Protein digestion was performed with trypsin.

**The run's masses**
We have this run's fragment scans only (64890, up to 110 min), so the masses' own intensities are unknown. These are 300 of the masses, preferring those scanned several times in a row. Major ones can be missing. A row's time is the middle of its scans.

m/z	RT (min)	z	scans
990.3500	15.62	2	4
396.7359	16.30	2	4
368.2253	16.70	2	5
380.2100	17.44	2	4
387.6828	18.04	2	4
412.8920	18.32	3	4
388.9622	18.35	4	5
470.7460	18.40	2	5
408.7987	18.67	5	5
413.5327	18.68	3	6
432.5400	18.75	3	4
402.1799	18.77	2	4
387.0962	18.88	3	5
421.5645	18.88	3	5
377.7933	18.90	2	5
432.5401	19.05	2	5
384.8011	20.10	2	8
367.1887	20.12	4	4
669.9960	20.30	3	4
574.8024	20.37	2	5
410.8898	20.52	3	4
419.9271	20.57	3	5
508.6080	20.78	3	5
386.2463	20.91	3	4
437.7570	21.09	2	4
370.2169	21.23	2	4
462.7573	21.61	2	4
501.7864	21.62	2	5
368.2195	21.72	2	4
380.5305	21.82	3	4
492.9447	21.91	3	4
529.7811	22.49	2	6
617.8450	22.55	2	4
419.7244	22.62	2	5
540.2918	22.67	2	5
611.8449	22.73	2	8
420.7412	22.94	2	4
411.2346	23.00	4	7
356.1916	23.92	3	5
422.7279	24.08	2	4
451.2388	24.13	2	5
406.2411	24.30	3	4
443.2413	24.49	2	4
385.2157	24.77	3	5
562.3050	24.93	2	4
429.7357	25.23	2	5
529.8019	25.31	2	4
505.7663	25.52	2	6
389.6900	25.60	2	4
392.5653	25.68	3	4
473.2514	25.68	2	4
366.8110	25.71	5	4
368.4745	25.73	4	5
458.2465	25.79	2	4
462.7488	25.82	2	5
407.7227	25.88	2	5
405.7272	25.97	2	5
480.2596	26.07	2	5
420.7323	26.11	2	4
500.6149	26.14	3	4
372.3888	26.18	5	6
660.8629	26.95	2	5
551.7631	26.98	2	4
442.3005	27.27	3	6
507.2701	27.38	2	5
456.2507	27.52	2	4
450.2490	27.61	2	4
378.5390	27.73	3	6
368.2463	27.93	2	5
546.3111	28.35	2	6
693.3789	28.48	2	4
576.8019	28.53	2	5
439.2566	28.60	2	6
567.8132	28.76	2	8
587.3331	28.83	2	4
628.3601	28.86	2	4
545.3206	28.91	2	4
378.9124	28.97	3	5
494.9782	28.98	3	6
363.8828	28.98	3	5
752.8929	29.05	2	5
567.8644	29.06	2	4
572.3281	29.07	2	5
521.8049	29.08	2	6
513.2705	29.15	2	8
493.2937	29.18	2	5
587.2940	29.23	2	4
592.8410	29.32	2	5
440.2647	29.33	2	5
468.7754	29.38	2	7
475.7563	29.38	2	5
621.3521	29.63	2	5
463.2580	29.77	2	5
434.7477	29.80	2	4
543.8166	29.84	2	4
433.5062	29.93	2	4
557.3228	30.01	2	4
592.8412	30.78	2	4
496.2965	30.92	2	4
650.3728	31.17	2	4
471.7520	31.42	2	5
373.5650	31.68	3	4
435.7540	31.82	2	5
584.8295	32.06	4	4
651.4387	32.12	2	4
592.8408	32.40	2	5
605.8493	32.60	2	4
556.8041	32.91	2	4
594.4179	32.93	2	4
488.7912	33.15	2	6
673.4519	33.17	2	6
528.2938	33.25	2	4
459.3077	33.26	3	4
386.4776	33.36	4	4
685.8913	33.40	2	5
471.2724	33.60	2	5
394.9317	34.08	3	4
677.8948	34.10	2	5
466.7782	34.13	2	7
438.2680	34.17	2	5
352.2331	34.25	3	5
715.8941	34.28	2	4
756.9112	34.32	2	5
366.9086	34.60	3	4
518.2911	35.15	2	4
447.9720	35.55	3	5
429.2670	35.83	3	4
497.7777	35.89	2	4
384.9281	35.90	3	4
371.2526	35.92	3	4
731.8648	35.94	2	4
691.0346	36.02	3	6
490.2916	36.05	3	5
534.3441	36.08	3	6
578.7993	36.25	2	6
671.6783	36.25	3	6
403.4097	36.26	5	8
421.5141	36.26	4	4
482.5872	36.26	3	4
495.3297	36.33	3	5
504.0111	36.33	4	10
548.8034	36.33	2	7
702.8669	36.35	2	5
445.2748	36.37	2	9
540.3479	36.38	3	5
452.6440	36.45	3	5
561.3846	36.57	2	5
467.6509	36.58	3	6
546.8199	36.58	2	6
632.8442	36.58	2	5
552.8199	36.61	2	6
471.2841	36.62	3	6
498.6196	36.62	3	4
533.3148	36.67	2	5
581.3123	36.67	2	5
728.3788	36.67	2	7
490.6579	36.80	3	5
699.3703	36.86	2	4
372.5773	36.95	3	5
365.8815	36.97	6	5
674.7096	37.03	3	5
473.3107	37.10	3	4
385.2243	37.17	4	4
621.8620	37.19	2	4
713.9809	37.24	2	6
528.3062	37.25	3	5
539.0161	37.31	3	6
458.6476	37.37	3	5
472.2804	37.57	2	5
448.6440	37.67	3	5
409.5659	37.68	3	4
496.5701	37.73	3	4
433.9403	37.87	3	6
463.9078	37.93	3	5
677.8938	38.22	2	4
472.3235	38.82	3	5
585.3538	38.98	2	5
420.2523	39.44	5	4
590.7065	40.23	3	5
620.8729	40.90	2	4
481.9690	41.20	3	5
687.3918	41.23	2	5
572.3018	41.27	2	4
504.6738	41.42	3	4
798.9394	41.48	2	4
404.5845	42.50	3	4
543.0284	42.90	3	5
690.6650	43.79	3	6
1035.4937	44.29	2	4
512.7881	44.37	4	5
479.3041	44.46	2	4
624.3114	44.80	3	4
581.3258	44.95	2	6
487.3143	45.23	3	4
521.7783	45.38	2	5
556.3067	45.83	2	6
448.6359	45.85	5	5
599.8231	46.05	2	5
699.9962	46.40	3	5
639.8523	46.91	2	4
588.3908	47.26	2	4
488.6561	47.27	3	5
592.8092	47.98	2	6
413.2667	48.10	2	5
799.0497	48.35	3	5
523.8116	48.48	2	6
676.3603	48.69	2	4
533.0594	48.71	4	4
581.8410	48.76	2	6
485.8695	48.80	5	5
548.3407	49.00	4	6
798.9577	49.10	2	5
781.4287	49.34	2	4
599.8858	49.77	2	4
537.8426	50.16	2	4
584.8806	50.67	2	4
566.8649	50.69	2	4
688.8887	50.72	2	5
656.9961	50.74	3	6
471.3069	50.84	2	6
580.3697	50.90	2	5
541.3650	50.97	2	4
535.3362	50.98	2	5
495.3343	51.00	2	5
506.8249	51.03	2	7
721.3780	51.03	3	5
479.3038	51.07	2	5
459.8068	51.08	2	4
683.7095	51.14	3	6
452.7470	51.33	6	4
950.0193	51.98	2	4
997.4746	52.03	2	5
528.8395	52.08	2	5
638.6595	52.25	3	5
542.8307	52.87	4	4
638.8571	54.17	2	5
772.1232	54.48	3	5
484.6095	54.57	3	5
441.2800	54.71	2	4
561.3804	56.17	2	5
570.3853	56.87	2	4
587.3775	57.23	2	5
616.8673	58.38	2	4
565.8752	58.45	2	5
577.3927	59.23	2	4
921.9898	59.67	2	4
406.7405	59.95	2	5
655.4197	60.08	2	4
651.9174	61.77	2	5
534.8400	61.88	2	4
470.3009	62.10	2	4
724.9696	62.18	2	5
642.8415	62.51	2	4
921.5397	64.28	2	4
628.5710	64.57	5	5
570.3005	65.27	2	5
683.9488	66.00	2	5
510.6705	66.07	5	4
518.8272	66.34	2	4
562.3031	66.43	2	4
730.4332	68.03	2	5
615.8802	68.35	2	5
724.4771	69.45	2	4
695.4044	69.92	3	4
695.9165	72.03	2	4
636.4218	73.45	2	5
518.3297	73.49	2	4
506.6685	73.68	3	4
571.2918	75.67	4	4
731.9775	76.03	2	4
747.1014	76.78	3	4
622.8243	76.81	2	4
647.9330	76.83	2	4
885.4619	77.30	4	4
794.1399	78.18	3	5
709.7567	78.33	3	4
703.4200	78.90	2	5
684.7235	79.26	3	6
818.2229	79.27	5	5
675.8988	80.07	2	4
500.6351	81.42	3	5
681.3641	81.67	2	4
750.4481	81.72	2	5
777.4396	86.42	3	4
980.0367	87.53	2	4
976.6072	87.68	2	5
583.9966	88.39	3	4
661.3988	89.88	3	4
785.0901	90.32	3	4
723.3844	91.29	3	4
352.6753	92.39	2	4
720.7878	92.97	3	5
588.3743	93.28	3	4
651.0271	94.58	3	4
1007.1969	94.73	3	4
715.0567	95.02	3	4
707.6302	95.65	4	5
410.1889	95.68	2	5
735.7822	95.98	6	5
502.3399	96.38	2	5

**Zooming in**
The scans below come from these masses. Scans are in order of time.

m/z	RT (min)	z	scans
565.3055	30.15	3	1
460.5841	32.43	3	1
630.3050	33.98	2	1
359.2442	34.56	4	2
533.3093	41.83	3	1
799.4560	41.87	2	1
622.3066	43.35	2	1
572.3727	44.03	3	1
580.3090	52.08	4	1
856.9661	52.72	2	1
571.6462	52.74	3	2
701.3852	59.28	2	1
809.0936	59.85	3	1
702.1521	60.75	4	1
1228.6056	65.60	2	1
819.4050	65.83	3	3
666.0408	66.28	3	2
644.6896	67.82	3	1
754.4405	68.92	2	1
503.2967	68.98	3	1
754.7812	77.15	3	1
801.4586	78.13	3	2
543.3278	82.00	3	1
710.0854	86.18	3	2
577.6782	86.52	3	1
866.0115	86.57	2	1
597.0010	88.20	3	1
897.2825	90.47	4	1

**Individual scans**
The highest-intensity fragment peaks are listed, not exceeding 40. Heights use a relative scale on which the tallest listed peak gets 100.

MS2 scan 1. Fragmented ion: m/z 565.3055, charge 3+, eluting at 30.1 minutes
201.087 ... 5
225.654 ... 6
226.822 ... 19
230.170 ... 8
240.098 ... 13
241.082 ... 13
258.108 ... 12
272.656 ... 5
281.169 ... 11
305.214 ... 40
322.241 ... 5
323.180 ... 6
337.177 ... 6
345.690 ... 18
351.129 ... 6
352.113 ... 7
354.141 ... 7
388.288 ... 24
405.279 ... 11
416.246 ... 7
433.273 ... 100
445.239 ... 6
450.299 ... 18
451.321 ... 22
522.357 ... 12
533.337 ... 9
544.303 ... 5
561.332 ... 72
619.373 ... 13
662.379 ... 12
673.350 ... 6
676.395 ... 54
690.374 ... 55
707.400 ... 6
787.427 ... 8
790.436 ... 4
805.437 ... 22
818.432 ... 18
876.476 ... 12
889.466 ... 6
Best hit: [TMTpro]-QQEQAEGN[Ammonia-loss]AK[TMTpro]
Assignment confidence: more likely than not, 75%
Peaks accounted for:
- internal AE, 201.087
- internal QE-H2O, 240.098
- internal QE, 258.108
- whole tag, 305.214
- a1, 405.279
- b1, 433.273
- y1, 451.321
- y2, 522.357
- a2, 533.337
- b2-NH3, 544.303
- b2, 561.332
- y3, 619.373
- a3, 662.379
- b3-NH3, 673.350
- y4, 676.395
- b3, 690.374
- y5-H2O, 787.427
- a4, 790.436
- y5, 805.437
- b4, 818.432
- y6, 876.476
- b5, 889.466

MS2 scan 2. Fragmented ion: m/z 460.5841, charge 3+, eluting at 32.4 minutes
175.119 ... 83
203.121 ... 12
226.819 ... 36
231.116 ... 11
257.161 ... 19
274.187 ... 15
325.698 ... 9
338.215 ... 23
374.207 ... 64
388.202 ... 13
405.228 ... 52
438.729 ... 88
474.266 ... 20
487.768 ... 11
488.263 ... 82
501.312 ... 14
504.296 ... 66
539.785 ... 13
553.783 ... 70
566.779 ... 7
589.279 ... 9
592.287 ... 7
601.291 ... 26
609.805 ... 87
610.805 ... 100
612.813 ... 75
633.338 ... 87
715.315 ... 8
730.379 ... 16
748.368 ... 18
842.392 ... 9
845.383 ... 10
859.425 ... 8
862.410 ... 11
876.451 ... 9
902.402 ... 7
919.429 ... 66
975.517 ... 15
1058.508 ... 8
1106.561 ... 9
Best hit: [TMTpro]-RGNDEVMVR
Assignment confidence: almost certain, 99%
Peaks accounted for:
- y1, 175.119
- internal VM-CO, 203.121
- internal VM, 231.116
- y2-NH3, 257.161
- y2, 274.187
- b4++, 374.207
- y3-NH3, 388.202
- y3, 405.228
- b5++, 438.729
- b6++, 488.263
- b2-NH3, 501.312
- y4, 504.296
- b7++, 553.783
- y5, 633.338
- b4-NH3, 730.379
- y6, 748.368
- y7-NH3, 845.383
- b5-NH3, 859.425
- y7, 862.410
- b5, 876.451
- y8-NH3, 902.402
- y8, 919.429
- b6, 975.517
- b7, 1106.561

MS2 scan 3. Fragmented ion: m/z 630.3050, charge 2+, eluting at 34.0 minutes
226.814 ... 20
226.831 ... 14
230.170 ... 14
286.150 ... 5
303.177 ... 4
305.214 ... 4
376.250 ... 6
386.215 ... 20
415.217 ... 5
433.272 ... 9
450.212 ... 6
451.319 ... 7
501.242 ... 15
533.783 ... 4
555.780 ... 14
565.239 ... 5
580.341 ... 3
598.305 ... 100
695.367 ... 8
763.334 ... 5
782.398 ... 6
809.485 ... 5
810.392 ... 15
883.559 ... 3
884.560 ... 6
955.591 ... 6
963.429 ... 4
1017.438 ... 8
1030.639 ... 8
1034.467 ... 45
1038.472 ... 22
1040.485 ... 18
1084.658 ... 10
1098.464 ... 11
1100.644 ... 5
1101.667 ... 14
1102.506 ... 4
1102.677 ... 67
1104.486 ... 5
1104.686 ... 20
Best hit: [TMTpro]-QFDDM[Oxidation]QR
Assignment confidence: highly likely, 90%
Peaks accounted for:
- y2-NH3, 286.150
- y2, 303.177
- whole tag, 305.214
- y3-CH4SO, 386.215
- b1, 433.272
- y3, 450.212
- y4-CH4SO, 501.242
- y4, 565.239
- b2, 580.341
- p-CH4SO++, 598.305
- b3, 695.367
- y6-CH4SO, 763.334
- a4, 782.398
- b4, 810.392

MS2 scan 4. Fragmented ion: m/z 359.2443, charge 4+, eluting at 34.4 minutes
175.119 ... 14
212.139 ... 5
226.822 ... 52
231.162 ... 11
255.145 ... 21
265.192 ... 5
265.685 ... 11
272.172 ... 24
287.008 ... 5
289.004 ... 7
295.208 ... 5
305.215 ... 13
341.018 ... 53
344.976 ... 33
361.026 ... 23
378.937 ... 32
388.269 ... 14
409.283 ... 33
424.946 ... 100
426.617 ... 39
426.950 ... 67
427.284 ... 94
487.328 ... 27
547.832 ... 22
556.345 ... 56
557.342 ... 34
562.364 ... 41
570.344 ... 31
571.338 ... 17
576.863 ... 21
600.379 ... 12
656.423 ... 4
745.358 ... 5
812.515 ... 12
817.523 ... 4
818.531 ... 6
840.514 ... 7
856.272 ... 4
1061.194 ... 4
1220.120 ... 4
Best hit: [TMTpro]-RGVIK[TMTpro]PR
Assignment confidence: more likely than not, 80%
Peaks accounted for:
- y1, 175.119
- b1++, 231.162
- y2-NH3, 255.145
- y2, 272.172
- whole tag, 305.215
- b5+++, 388.269
- y4++, 409.283
- y6++, 487.328
- b3-NH3, 600.379

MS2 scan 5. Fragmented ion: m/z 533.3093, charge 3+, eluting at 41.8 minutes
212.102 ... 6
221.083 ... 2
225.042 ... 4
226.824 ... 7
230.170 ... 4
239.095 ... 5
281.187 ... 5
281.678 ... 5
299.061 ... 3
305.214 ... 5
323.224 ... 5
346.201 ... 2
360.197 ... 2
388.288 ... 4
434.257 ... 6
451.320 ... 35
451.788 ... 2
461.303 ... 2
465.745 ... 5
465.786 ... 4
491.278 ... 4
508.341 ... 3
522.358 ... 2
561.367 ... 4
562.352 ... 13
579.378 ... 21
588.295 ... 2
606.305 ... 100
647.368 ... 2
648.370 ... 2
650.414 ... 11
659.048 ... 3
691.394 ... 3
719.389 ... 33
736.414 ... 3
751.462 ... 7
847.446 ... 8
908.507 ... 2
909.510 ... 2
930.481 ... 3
Best hit: [TMTpro]-EGDIQTAQK[TMTpro]
Assignment confidence: highly likely, 90%
Peaks accounted for:
- y2-NH3++, 281.678
- whole tag, 305.214
- b1, 434.257
- y1, 451.320
- b2, 491.278
- y2-H2O, 561.367
- y2-NH3, 562.352
- y2, 579.378
- b3-H2O, 588.295
- b3, 606.305
- y3, 650.414
- a4, 691.394
- b4, 719.389
- y4, 751.462
- b5, 847.446
- b6-H2O, 930.481

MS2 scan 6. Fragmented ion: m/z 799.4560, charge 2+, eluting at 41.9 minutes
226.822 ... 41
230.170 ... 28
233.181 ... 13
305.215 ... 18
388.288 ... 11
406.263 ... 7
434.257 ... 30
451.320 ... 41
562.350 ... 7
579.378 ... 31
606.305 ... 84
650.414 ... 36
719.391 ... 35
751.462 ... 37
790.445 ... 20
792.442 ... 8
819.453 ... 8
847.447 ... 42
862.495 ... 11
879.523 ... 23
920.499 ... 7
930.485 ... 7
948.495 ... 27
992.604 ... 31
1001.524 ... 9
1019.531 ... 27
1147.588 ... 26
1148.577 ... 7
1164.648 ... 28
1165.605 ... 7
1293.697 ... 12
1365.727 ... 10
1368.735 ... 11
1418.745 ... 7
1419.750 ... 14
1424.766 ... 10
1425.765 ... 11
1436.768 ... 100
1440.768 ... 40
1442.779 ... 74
Same neutral mass as scan 5, in a different charge state and at about the same time. Shared peaks include that scan's b1, b3, b4, b5, y1, y2, y3 and y4.
Best hit: [TMTpro]-EGDIQTAQK[TMTpro]
Assignment confidence: almost certain, 99%
Peaks accounted for:
- whole tag, 305.215
- a1, 406.263
- b1, 434.257
- y1, 451.320
- y2-NH3, 562.350
- y2, 579.378
- b3, 606.305
- y3, 650.414
- b4, 719.391
- y4, 751.462
- p-H2O++, 790.445
- a5, 819.453
- b5, 847.447
- y5-NH3, 862.495
- y5, 879.523
- a6, 920.499
- b6-H2O, 930.485
- b6, 948.495
- y6, 992.604
- b7-H2O, 1001.524
- b7, 1019.531
- b8, 1147.588
- y8, 1164.648

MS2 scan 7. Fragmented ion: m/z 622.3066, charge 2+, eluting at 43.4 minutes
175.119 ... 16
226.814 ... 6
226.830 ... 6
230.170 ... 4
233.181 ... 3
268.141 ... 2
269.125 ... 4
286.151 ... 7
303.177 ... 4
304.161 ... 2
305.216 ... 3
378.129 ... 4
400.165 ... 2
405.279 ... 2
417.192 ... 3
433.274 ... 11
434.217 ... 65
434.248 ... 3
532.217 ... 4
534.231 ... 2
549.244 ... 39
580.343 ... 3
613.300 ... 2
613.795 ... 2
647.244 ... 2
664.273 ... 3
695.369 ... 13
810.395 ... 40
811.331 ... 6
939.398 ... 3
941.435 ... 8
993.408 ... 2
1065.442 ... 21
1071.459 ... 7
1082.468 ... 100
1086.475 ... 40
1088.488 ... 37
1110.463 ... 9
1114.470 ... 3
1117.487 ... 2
Against scan 3, this peptide measures about 16.00 Da lighter. The peaks in common include scan 3's b1, b2, b3, b4 and y2. Shifted by that mass: scan 3's y3 to 434.217, y4 to 549.244.
Best hit: [TMTpro]-QFDDMQR
Assignment confidence: almost certain, 99%
Peaks accounted for:
- y1, 175.119
- y2-NH3, 286.151
- y2, 303.177
- whole tag, 305.216
- internal FDD, 378.129
- a1, 405.279
- y3-NH3, 417.192
- b1, 433.274
- y3, 434.217
- y4-NH3, 532.217
- y4, 549.244
- b2, 580.343
- p-H2O++, 613.300
- p-NH3++, 613.795
- y5-NH3, 647.244
- y5, 664.273
- b3, 695.369
- b4, 810.395
- b5, 941.435

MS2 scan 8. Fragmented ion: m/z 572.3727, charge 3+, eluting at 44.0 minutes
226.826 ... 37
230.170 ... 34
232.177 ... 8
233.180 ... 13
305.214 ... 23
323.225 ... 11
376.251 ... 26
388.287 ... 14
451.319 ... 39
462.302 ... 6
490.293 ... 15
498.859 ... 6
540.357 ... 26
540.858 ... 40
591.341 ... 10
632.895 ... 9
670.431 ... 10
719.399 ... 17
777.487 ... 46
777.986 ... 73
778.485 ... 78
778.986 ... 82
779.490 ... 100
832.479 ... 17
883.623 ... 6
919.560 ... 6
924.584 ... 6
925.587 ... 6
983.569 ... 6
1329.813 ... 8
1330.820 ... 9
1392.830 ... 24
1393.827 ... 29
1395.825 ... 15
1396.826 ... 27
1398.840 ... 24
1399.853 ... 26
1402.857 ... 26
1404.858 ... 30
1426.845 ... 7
Best hit: [TMTpro]-ANTQLK[TMTpro]K[TMTpro]
Assignment confidence: almost certain, 99%
Peaks accounted for:
- whole tag, 305.214
- b1, 376.251
- y1, 451.319
- a2, 462.302
- b2, 490.293
- y3++, 498.859
- b3, 591.341
- b6++, 632.895
- y6++, 670.431
- b4, 719.399
- b5, 832.479
- y2, 883.623

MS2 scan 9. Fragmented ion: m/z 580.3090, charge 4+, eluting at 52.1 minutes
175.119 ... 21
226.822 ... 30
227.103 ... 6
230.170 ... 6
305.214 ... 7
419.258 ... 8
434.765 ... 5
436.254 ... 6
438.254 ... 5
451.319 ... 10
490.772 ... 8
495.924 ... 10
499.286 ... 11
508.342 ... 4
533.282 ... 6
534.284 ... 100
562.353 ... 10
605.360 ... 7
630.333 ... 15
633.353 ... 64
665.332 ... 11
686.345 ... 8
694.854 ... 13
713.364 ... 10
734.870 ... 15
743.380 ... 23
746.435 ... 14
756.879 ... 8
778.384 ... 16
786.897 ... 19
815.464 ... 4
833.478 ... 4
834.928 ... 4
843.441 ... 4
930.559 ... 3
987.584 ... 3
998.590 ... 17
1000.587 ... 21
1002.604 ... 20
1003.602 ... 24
Best hit: [TMTpro]-NDVISPEFDENGRPLRR
Assignment confidence: almost certain, 99%
Peaks accounted for:
- y1, 175.119
- internal PE, 227.103
- whole tag, 305.214
- b1, 419.258
- y7++, 434.765
- y8-NH3++, 490.772
- y12+++, 495.924
- y8++, 499.286
- b2, 534.284
- a3, 605.360
- y10++, 630.333
- b3, 633.353
- y11-NH3++, 686.345
- y11++, 694.854
- y12-NH3++, 734.870
- y12++, 743.380
- b4, 746.435
- y13-NH3++, 778.384
- y13++, 786.897
- b5-H2O, 815.464
- y14-NH3++, 834.928
- y14++, 843.441

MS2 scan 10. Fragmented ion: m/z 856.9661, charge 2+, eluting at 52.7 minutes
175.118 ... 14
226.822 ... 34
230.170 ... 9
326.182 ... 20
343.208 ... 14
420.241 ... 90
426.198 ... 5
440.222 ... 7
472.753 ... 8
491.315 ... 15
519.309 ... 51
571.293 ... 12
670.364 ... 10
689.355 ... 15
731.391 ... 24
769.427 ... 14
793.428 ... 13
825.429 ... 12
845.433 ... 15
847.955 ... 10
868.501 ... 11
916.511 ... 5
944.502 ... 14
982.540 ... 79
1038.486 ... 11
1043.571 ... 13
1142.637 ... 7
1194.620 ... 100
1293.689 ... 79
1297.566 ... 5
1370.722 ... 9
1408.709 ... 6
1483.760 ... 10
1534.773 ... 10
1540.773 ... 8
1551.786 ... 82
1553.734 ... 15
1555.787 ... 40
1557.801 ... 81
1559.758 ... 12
Best hit: [TMTpro]-DVPDNVVVGGNPAR
Assignment confidence: almost certain, 99%
Peaks accounted for:
- y1, 175.118
- y3-NH3, 326.182
- y3, 343.208
- b1, 420.241
- internal VPDN, 426.198
- y4-NH3, 440.222
- a2, 491.315
- b2, 519.309
- y6, 571.293
- y7, 670.364
- b4, 731.391
- y8, 769.427
- b5, 845.433
- p-H2O++, 847.955
- y9, 868.501
- a6, 916.511
- b6, 944.502
- y10, 982.540
- b7, 1043.571
- b8, 1142.637
- y12, 1194.620
- y13, 1293.689
- b11, 1370.722

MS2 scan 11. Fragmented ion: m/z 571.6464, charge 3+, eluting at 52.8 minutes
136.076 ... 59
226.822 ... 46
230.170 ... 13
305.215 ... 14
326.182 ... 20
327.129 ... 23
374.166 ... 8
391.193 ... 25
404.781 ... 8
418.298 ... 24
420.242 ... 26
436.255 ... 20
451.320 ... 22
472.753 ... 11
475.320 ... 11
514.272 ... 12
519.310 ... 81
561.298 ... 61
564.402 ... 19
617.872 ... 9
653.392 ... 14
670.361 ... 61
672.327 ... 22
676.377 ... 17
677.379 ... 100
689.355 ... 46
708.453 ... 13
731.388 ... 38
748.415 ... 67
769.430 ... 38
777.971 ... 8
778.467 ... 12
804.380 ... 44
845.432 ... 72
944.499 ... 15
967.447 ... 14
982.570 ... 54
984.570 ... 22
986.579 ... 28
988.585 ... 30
The same neutral mass as scan 10, in a different charge state and at about the same time. Recurring here: that scan's b1, b2, b4, b5, b6, y7 and y8.
Best hit: [TMTpro]-DVPDNVVVGGNPAR
Assignment confidence: almost certain, 99%
Peaks accounted for:
- whole tag, 305.215
- y3-NH3, 326.182
- internal PDN, 327.129
- b1, 420.242
- y5, 514.272
- b2, 519.310
- y7, 670.361
- b4, 731.388
- y8, 769.430
- b5, 845.432
- b6, 944.499

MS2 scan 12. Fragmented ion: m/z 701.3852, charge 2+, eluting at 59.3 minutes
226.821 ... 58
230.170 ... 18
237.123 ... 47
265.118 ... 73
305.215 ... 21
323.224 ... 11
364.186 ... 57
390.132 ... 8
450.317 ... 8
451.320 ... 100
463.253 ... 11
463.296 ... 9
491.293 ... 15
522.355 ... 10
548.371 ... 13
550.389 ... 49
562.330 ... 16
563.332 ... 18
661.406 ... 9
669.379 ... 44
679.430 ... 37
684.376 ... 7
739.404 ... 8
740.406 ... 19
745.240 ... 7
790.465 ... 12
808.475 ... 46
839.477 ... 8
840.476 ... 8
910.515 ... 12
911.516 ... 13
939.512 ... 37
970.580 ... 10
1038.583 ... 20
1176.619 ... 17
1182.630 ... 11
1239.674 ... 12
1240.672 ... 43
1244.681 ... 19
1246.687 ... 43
Best hit: TYVVMEEVK[TMTpro]
Assignment confidence: almost certain, 99%
Peaks accounted for:
- a2, 237.123
- b2, 265.118
- whole tag, 305.215
- b3, 364.186
- internal MEE, 390.132
- y1, 451.320
- b4, 463.253
- y2, 550.389
- y3, 679.430
- y4-H2O, 790.465
- y4, 808.475
- y5, 939.512
- y6, 1038.583

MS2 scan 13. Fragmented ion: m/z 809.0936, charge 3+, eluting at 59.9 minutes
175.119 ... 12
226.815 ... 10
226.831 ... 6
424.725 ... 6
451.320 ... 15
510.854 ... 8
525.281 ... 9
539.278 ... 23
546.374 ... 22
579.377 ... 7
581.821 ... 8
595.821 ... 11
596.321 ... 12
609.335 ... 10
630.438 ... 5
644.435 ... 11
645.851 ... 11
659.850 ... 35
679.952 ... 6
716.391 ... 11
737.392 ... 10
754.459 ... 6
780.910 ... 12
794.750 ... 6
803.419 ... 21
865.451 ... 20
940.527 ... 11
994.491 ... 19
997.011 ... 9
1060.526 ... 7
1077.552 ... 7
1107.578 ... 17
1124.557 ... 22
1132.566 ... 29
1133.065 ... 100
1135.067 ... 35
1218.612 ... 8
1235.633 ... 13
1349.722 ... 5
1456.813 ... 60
Best hit: [TMTpro]-EREETQIQLEQQSSFLR
Assignment confidence: almost certain, 99%
Peaks accounted for:
- y1, 175.119
- b4++, 424.725
- b6++, 539.278
- b7++, 595.821
- b7++ 13C, 596.321
- y5, 609.335
- b8++, 659.850
- b9++, 716.391
- y6, 737.392
- b10++, 780.910
- p-NH3+++, 803.419
- y7, 865.451
- y8, 994.491
- b6-NH3, 1060.526
- b6, 1077.552
- y9, 1107.578
- y10-NH3, 1218.612
- y10, 1235.633

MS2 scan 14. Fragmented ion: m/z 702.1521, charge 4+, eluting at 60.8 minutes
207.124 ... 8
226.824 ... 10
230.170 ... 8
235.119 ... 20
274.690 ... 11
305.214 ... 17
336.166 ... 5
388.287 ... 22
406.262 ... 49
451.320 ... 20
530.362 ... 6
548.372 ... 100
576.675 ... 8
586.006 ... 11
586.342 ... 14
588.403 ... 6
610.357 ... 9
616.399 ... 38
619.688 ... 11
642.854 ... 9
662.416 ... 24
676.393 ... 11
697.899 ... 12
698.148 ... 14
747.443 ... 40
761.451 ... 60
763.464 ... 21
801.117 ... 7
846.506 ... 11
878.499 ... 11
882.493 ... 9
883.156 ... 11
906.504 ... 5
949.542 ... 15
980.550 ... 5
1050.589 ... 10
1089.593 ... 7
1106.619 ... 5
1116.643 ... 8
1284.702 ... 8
Best hit: [TMTpro]-TPIMVNEK[TMTpro]PHTWTNPK[TMTpro]
Assignment confidence: almost certain, 99%
Peaks accounted for:
- internal PH-CO, 207.124
- internal PH, 235.119
- y2++, 274.690
- whole tag, 305.214
- internal PHT, 336.166
- b1, 406.262
- y1, 451.320
- y2-H2O, 530.362
- y2, 548.372
- b10+++, 586.006
- b10+++ 13C, 586.342
- a3, 588.403
- b3, 616.399
- b11+++, 619.688
- y8++, 642.854
- y3, 662.416
- internal NEK[TMTpro], 676.393
- p-NH3++++, 697.899
- p-NH3++++ 13C, 698.148
- b4, 747.443
- b8++, 761.451
- y4, 763.464
- b5, 846.506
- b10++, 878.499
- y5, 949.542
- y11++, 980.550
- y6, 1050.589
- b7, 1089.593
- y8, 1284.702

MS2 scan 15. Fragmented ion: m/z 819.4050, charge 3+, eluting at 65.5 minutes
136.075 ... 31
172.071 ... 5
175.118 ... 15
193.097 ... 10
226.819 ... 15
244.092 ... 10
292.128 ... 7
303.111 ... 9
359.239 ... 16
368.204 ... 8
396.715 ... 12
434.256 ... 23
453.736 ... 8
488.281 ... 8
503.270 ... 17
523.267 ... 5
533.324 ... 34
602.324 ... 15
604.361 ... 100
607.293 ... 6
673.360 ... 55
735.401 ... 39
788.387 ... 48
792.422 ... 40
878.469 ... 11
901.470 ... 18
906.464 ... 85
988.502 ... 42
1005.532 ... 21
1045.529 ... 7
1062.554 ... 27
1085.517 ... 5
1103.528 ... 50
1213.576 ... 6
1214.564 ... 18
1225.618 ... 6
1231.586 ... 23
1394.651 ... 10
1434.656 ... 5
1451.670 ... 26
Best hit: [TMTpro]-EVAMGNVGYQDSLDANEAIR
Assignment confidence: almost certain, 99%
Peaks accounted for:
- immonium Y, 136.075
- internal GN, 172.071
- y1, 175.118
- internal QD, 244.092
- internal YQ, 292.128
- internal MGN, 303.111
- y3, 359.239
- b1, 434.256
- y4, 488.281
- b2, 533.324
- y5, 602.324
- b3, 604.361
- y11-H2O++, 607.293
- y6, 673.360
- b4, 735.401
- y7, 788.387
- b5, 792.422
- a6, 878.469
- y8, 901.470
- b6, 906.464
- y9, 988.502
- b7, 1005.532
- b8-NH3, 1045.529
- b8, 1062.554
- y10-H2O, 1085.517
- y10, 1103.528
- y11-H2O, 1213.576
- y11-NH3, 1214.564
- b9, 1225.618
- y11, 1231.586
- y12, 1394.651
- y13-NH3, 1434.656
- y13, 1451.670

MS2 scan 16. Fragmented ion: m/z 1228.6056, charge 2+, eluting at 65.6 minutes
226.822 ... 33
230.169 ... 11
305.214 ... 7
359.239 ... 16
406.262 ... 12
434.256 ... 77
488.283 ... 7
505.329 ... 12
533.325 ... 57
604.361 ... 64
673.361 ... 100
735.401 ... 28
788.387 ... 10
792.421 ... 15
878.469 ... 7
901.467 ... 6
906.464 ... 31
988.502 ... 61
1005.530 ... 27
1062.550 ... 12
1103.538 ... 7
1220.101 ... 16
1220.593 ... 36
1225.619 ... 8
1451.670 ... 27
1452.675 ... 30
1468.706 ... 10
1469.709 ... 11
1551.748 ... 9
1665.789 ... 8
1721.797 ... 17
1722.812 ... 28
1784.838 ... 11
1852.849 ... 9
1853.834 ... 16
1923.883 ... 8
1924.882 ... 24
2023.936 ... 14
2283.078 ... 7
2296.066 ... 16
Same neutral mass as scan 15, in a different charge state and at about the same time. The peaks in common include scan 15's y3, y4, y6, y7, y8, y9, y10 and y13.
Best hit: [TMTpro]-EVAMGNVGYQDSLDANEAIR
Assignment confidence: almost certain, 99%
Peaks accounted for:
- whole tag, 305.214
- y3, 359.239
- a1, 406.262
- b1, 434.256
- y4, 488.283
- a2, 505.329
- b2, 533.325
- b3, 604.361
- y6, 673.361
- b4, 735.401
- y7, 788.387
- b5, 792.421
- a6, 878.469
- y8, 901.467
- b6, 906.464
- y9, 988.502
- b7, 1005.530
- b8, 1062.550
- y10, 1103.538
- p-NH3++, 1220.101
- p-NH3++ 13C, 1220.593
- b9, 1225.619
- y13, 1451.670
- y13 13C, 1452.675
- b11, 1468.706
- b11 13C, 1469.709
- y16, 1721.797
- y16 13C, 1722.812
- y17, 1852.849
- y18, 1923.883

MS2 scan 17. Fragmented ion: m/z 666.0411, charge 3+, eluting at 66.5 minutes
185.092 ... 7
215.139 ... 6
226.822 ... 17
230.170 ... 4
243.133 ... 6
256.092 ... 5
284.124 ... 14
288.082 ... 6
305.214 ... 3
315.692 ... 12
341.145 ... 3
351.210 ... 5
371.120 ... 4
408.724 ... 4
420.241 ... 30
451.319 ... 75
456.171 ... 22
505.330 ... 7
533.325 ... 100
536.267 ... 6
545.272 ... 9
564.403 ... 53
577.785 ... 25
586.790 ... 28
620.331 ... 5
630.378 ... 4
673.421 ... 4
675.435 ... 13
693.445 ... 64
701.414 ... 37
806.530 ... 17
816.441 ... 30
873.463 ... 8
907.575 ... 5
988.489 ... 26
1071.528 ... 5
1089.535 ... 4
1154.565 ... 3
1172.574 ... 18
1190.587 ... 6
Best hit: [TMTpro]-DIPADGDTTIEIK[TMTpro]
Assignment confidence: almost certain, 99%
Peaks accounted for:
- internal TI, 215.139
- internal IE, 243.133
- internal PAD, 284.124
- internal DGD, 288.082
- whole tag, 305.214
- internal PADG, 341.145
- b1, 420.241
- y1, 451.319
- internal PADGD, 456.171
- a2, 505.330
- b2, 533.325
- y2, 564.403
- b3, 630.378
- a4, 673.421
- y3-H2O, 675.435
- y3, 693.445
- b4, 701.414
- y4, 806.530
- b5, 816.441
- b6, 873.463
- y5, 907.575
- b7, 988.489
- b8-H2O, 1071.528
- b8, 1089.535
- b9-H2O, 1172.574
- b9, 1190.587

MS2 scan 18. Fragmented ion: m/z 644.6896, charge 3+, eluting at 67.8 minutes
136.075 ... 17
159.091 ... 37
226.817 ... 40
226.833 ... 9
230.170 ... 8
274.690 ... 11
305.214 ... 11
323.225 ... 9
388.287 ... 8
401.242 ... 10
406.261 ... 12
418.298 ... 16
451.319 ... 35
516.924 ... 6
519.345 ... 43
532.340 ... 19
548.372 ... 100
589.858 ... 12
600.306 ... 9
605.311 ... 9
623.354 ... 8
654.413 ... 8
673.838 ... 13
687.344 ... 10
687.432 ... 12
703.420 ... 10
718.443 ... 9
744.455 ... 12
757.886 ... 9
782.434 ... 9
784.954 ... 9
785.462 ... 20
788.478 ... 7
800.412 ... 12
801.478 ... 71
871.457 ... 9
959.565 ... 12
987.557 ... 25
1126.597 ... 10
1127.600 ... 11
Best hit: [TMTpro]-TLPAGGWYSM[Oxidation]PK[TMTpro]
Assignment confidence: almost certain, 99%
Peaks accounted for:
- immonium Y, 136.075
- immonium W, 159.091
- y2++, 274.690
- whole tag, 305.214
- b1, 406.261
- y1, 451.319
- b2, 519.345
- y2, 548.372
- p-CH4SO+++, 623.354
- b4, 687.432
- y4-CH4SO, 718.443
- b5, 744.455
- y4, 782.434
- b6, 801.478
- a7, 959.565
- b7, 987.557

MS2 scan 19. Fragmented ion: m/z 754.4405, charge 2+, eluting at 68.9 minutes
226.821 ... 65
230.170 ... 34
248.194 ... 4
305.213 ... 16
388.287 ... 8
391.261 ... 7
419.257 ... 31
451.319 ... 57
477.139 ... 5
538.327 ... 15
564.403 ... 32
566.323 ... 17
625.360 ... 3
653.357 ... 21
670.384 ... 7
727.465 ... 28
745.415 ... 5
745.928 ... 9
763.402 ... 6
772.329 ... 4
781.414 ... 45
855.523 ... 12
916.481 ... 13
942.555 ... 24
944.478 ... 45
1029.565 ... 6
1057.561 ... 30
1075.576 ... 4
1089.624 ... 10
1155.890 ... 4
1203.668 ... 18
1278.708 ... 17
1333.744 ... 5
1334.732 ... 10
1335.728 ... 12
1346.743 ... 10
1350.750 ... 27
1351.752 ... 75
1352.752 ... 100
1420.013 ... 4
Best hit: [TMTpro]-NFSQYLK[TMTpro]
Assignment confidence: almost certain, 99%
Peaks accounted for:
- whole tag, 305.213
- a1, 391.261
- b1, 419.257
- y1, 451.319
- a2, 538.327
- y2, 564.403
- b2, 566.323
- a3, 625.360
- b3, 653.357
- y3, 727.465
- p-NH3++, 745.928
- b4-H2O, 763.402
- b4, 781.414
- y4, 855.523
- a5, 916.481
- y5, 942.555
- b5, 944.478
- a6, 1029.565
- b6, 1057.561
- y6, 1089.624

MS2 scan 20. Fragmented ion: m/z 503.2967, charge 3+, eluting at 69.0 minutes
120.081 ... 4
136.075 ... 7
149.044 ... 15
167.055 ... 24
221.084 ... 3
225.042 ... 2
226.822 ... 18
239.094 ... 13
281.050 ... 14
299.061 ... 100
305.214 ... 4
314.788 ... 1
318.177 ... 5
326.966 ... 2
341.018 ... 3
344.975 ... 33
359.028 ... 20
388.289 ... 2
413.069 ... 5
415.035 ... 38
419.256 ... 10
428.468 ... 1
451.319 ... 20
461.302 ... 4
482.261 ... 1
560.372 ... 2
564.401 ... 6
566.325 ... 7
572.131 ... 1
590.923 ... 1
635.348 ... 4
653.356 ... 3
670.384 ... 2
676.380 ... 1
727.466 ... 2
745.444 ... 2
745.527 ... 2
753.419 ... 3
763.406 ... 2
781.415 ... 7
Same neutral mass as scan 19, in a different charge state and at about the same time. Recurring here: scan 19's b1, b2, b3, b4, y1, y2 and y3.
Best hit: [TMTpro]-NFSQYLK[TMTpro]
Assignment confidence: almost certain, 99%
Peaks accounted for:
- immonium F, 120.081
- immonium Y, 136.075
- whole tag, 305.214
- b1, 419.256
- y1, 451.319
- y2, 564.401
- b2, 566.325
- b3-H2O, 635.348
- b3, 653.356
- y3, 727.466
- a4, 753.419
- b4-H2O, 763.406
- b4, 781.415

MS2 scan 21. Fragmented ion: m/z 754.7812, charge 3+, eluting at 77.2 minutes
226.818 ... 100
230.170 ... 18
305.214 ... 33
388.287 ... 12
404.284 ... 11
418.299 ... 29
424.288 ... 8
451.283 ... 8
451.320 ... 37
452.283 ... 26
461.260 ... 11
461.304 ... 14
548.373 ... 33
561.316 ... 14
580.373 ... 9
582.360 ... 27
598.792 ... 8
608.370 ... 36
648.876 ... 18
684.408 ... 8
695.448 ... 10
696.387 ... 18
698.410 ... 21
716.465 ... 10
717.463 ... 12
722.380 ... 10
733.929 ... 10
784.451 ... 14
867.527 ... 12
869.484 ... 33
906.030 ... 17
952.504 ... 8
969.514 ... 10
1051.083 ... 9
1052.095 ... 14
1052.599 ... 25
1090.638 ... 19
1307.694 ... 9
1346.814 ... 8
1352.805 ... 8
Best hit: [TMTpro]-FPN[Deamidated]K[TMTpro]EAVATIMK[TMTpro]
Assignment confidence: highly likely, 90%
Peaks accounted for:
- whole tag, 305.214
- a1, 424.288
- y1, 451.320
- b1, 452.283
- y2, 582.360
- b6++, 648.876
- y3, 695.448
- b7++, 698.410
- b8++, 733.929
- b9++, 784.451
- y5, 867.527
- y11++, 906.030

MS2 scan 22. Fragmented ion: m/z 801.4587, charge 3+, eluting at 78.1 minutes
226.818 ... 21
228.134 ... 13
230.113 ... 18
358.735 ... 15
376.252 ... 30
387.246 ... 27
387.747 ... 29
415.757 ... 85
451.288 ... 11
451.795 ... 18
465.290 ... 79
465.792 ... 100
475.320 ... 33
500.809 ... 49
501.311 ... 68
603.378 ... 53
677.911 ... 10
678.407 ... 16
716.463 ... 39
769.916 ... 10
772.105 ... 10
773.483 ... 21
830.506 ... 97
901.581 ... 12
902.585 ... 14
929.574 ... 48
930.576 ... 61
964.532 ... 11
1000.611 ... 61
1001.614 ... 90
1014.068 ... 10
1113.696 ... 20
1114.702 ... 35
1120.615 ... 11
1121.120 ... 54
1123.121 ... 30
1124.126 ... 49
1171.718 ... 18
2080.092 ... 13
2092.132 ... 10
Best hit: [TMTpro]-ANIGLALVGYNLFGEDK[TMTpro]
Assignment confidence: less likely, 30%
Not ruled out: [TMTpro]-ANILGALVGYNLFGEDK[TMTpro] (less likely, 10%)
Peaks accounted for, taking the likeliest candidate:
- b1, 376.252
- b3, 603.378
- b5, 773.483
- y16++, 1014.068
- b9, 1113.696

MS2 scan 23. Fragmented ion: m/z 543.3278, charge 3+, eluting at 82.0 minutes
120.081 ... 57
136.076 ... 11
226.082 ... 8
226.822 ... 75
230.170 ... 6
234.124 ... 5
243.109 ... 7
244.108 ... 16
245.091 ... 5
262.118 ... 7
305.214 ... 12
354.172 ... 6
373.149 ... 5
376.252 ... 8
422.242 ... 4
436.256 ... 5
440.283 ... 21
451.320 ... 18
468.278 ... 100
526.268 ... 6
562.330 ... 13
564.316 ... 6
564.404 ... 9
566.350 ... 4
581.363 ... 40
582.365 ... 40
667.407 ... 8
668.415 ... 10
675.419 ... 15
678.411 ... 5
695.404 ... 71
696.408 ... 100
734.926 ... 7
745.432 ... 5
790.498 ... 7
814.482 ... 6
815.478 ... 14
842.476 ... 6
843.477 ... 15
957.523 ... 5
Best hit: [TMTpro]-AWIYPELK[TMTpro]
Assignment confidence: almost certain, 99%
Peaks accounted for:
- immonium Y, 136.076
- whole tag, 305.214
- b1, 376.252
- y1, 451.320
- y5-H2O++, 468.278
- b2, 562.330
- y2, 564.404
- b3, 675.419
- y4, 790.498

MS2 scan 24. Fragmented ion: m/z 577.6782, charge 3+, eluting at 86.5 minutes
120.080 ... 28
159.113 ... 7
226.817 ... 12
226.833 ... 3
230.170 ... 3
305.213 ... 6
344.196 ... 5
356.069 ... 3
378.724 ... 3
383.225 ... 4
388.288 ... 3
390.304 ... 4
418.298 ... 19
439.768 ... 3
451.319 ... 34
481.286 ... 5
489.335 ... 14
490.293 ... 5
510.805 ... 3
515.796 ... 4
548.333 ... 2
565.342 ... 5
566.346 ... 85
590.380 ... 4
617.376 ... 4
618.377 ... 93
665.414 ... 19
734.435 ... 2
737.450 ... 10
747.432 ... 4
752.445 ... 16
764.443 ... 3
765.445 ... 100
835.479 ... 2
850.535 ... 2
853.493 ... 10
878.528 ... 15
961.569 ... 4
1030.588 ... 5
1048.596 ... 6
Best hit: [TMTpro]-IAEFLTSVDK[TMTpro]
Assignment confidence: almost certain, 99%
Peaks accounted for:
- immonium F, 120.080
- whole tag, 305.213
- a1, 390.304
- b1, 418.298
- y1, 451.319
- b2, 489.335
- y2-H2O, 548.333
- y2, 566.346
- a3, 590.380
- b3, 618.377
- y3, 665.414
- y4-H2O, 734.435
- a4, 737.450
- b4-H2O, 747.432
- y4, 752.445
- b4, 765.445
- y5-H2O, 835.479
- a5, 850.535
- y5, 853.493
- b5, 878.528
- b6-H2O, 961.569
- b7-H2O, 1048.596

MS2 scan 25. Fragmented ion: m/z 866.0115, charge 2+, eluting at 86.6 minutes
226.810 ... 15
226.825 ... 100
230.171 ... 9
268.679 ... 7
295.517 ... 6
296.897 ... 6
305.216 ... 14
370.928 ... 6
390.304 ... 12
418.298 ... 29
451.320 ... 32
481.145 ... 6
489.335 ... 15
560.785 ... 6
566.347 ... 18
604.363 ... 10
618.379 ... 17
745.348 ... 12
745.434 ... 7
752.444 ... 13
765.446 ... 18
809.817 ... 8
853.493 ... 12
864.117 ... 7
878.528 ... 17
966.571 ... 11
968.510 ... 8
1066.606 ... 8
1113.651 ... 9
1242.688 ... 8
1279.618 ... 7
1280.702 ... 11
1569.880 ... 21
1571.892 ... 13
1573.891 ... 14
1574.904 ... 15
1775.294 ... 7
The same neutral mass as scan 24, in a different charge state and at about the same time. Recurring here: scan 24's b2, b3, b4, b5, y1, y2, y4 and y5.
Best hit: [TMTpro]-IAEFLTSVDK[TMTpro]
Assignment confidence: almost certain, 99%
Peaks accounted for:
- whole tag, 305.216
- a1, 390.304
- b1, 418.298
- y1, 451.320
- b2, 489.335
- y2, 566.347
- b3, 618.379
- y4, 752.444
- b4, 765.446
- y5, 853.493
- b5, 878.528
- y6, 966.571
- b7, 1066.606
- y7, 1113.651
- y8, 1242.688
- b9, 1280.702

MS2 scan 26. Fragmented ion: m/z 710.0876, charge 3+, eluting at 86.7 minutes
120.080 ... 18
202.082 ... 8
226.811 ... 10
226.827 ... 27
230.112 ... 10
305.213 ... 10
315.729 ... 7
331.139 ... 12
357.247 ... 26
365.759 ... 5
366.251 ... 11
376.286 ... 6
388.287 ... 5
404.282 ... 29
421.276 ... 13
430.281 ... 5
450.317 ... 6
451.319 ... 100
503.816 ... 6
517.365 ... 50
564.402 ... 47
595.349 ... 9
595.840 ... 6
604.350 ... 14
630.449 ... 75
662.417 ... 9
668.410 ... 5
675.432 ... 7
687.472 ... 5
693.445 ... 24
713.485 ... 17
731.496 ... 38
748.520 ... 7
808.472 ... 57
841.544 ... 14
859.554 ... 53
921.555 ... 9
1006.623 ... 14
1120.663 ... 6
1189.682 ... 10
Best hit: [TMTpro]-VLLTQFNSIDEIK[TMTpro]
Assignment confidence: almost certain, 99%
Peaks accounted for:
- immonium F, 120.080
- internal NS, 202.082
- internal TQ, 230.112
- whole tag, 305.213
- a1, 376.286
- b1, 404.282
- y1, 451.319
- b2, 517.365
- y2, 564.402
- b3, 630.449
- y3-H2O, 675.432
- y3, 693.445
- b4-H2O, 713.485
- b4, 731.496
- y4, 808.472
- b5-H2O, 841.544
- b5, 859.554
- y5, 921.555
- b6, 1006.623
- b7, 1120.663
- b8-H2O, 1189.682

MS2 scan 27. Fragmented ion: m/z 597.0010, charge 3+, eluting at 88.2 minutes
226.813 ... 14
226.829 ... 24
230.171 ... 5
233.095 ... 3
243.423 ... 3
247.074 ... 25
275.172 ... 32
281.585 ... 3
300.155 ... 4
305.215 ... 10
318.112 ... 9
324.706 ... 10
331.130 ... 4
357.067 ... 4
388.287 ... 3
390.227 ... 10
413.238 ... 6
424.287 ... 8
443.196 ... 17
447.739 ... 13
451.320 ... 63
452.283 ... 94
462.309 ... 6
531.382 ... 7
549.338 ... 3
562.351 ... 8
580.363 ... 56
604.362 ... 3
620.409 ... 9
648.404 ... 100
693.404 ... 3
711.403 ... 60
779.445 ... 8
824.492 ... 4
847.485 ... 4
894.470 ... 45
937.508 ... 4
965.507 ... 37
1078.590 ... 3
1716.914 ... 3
Best hit: [TMTpro]-FPVMDAIMEK[TMTpro]
Assignment confidence: almost certain, 99%
Peaks accounted for:
- internal MD, 247.074
- internal DAI, 300.155
- whole tag, 305.215
- internal MDA, 318.112
- a1, 424.287
- internal PVMD, 443.196
- y1, 451.320
- b1, 452.283
- b2, 549.338
- y2-H2O, 562.351
- y2, 580.363
- a3, 620.409
- b3, 648.404
- y3, 711.403
- b4, 779.445
- y4, 824.492
- b5, 894.470
- a6, 937.508
- b6, 965.507
- b7, 1078.590

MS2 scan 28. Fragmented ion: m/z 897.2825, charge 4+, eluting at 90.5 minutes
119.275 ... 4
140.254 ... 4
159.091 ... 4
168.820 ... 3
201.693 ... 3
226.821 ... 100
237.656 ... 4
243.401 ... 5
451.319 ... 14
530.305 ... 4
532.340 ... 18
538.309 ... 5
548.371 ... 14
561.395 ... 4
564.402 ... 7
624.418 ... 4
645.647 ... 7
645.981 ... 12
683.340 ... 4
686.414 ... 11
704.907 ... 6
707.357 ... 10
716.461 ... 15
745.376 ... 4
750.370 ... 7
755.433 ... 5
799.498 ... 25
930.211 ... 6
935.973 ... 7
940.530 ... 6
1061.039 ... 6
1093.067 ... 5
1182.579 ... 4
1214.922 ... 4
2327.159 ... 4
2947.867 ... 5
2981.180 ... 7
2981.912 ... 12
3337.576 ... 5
Best hit: [TMTpro]-AGVPGIPPNSTLVFDVELLDVK[TMTpro]PAPK[TMTpro]
Assignment confidence: highly likely, 90%
Peaks accounted for:
- y1, 451.319
- b3, 532.340
- y2, 548.371
- y6++, 624.418
- b5, 686.414
- y4, 716.461
- b6, 799.498

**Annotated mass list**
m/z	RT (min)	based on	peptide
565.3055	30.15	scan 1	[TMTpro]-QQEQAEGN[Ammonia-loss]AK[TMTpro] (uncertain)
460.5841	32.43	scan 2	[TMTpro]-RGNDEVMVR
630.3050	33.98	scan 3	[TMTpro]-QFDDM[Oxidation]QR
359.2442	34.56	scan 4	[TMTpro]-RGVIK[TMTpro]PR (uncertain)
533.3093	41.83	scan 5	[TMTpro]-EGDIQTAQK[TMTpro]
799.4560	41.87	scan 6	[TMTpro]-EGDIQTAQK[TMTpro]
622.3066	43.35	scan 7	[TMTpro]-QFDDMQR
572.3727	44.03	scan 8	[TMTpro]-ANTQLK[TMTpro]K[TMTpro]
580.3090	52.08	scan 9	[TMTpro]-NDVISPEFDENGRPLRR
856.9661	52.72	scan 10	[TMTpro]-DVPDNVVVGGNPAR
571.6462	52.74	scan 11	[TMTpro]-DVPDNVVVGGNPAR
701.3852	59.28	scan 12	TYVVMEEVK[TMTpro]
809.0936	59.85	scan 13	[TMTpro]-EREETQIQLEQQSSFLR
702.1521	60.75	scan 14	[TMTpro]-TPIMVNEK[TMTpro]PHTWTNPK[TMTpro]
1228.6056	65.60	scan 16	[TMTpro]-EVAMGNVGYQDSLDANEAIR
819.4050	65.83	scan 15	[TMTpro]-EVAMGNVGYQDSLDANEAIR
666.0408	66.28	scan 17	[TMTpro]-DIPADGDTTIEIK[TMTpro]
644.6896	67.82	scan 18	[TMTpro]-TLPAGGWYSM[Oxidation]PK[TMTpro]
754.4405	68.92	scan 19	[TMTpro]-NFSQYLK[TMTpro]
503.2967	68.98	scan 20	[TMTpro]-NFSQYLK[TMTpro]
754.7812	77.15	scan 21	[TMTpro]-FPN[Deamidated]K[TMTpro]EAVATIMK[TMTpro]
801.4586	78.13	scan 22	[TMTpro]-ANIGLALVGYNLFGEDK[TMTpro] (only a guess)
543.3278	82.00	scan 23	[TMTpro]-AWIYPELK[TMTpro]
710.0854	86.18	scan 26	[TMTpro]-VLLTQFNSIDEIK[TMTpro]
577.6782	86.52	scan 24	[TMTpro]-IAEFLTSVDK[TMTpro]
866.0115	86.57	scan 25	[TMTpro]-IAEFLTSVDK[TMTpro]
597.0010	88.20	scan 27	[TMTpro]-FPVMDAIMEK[TMTpro]
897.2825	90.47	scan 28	[TMTpro]-AGVPGIPPNSTLVFDVELLDVK[TMTpro]PAPK[TMTpro]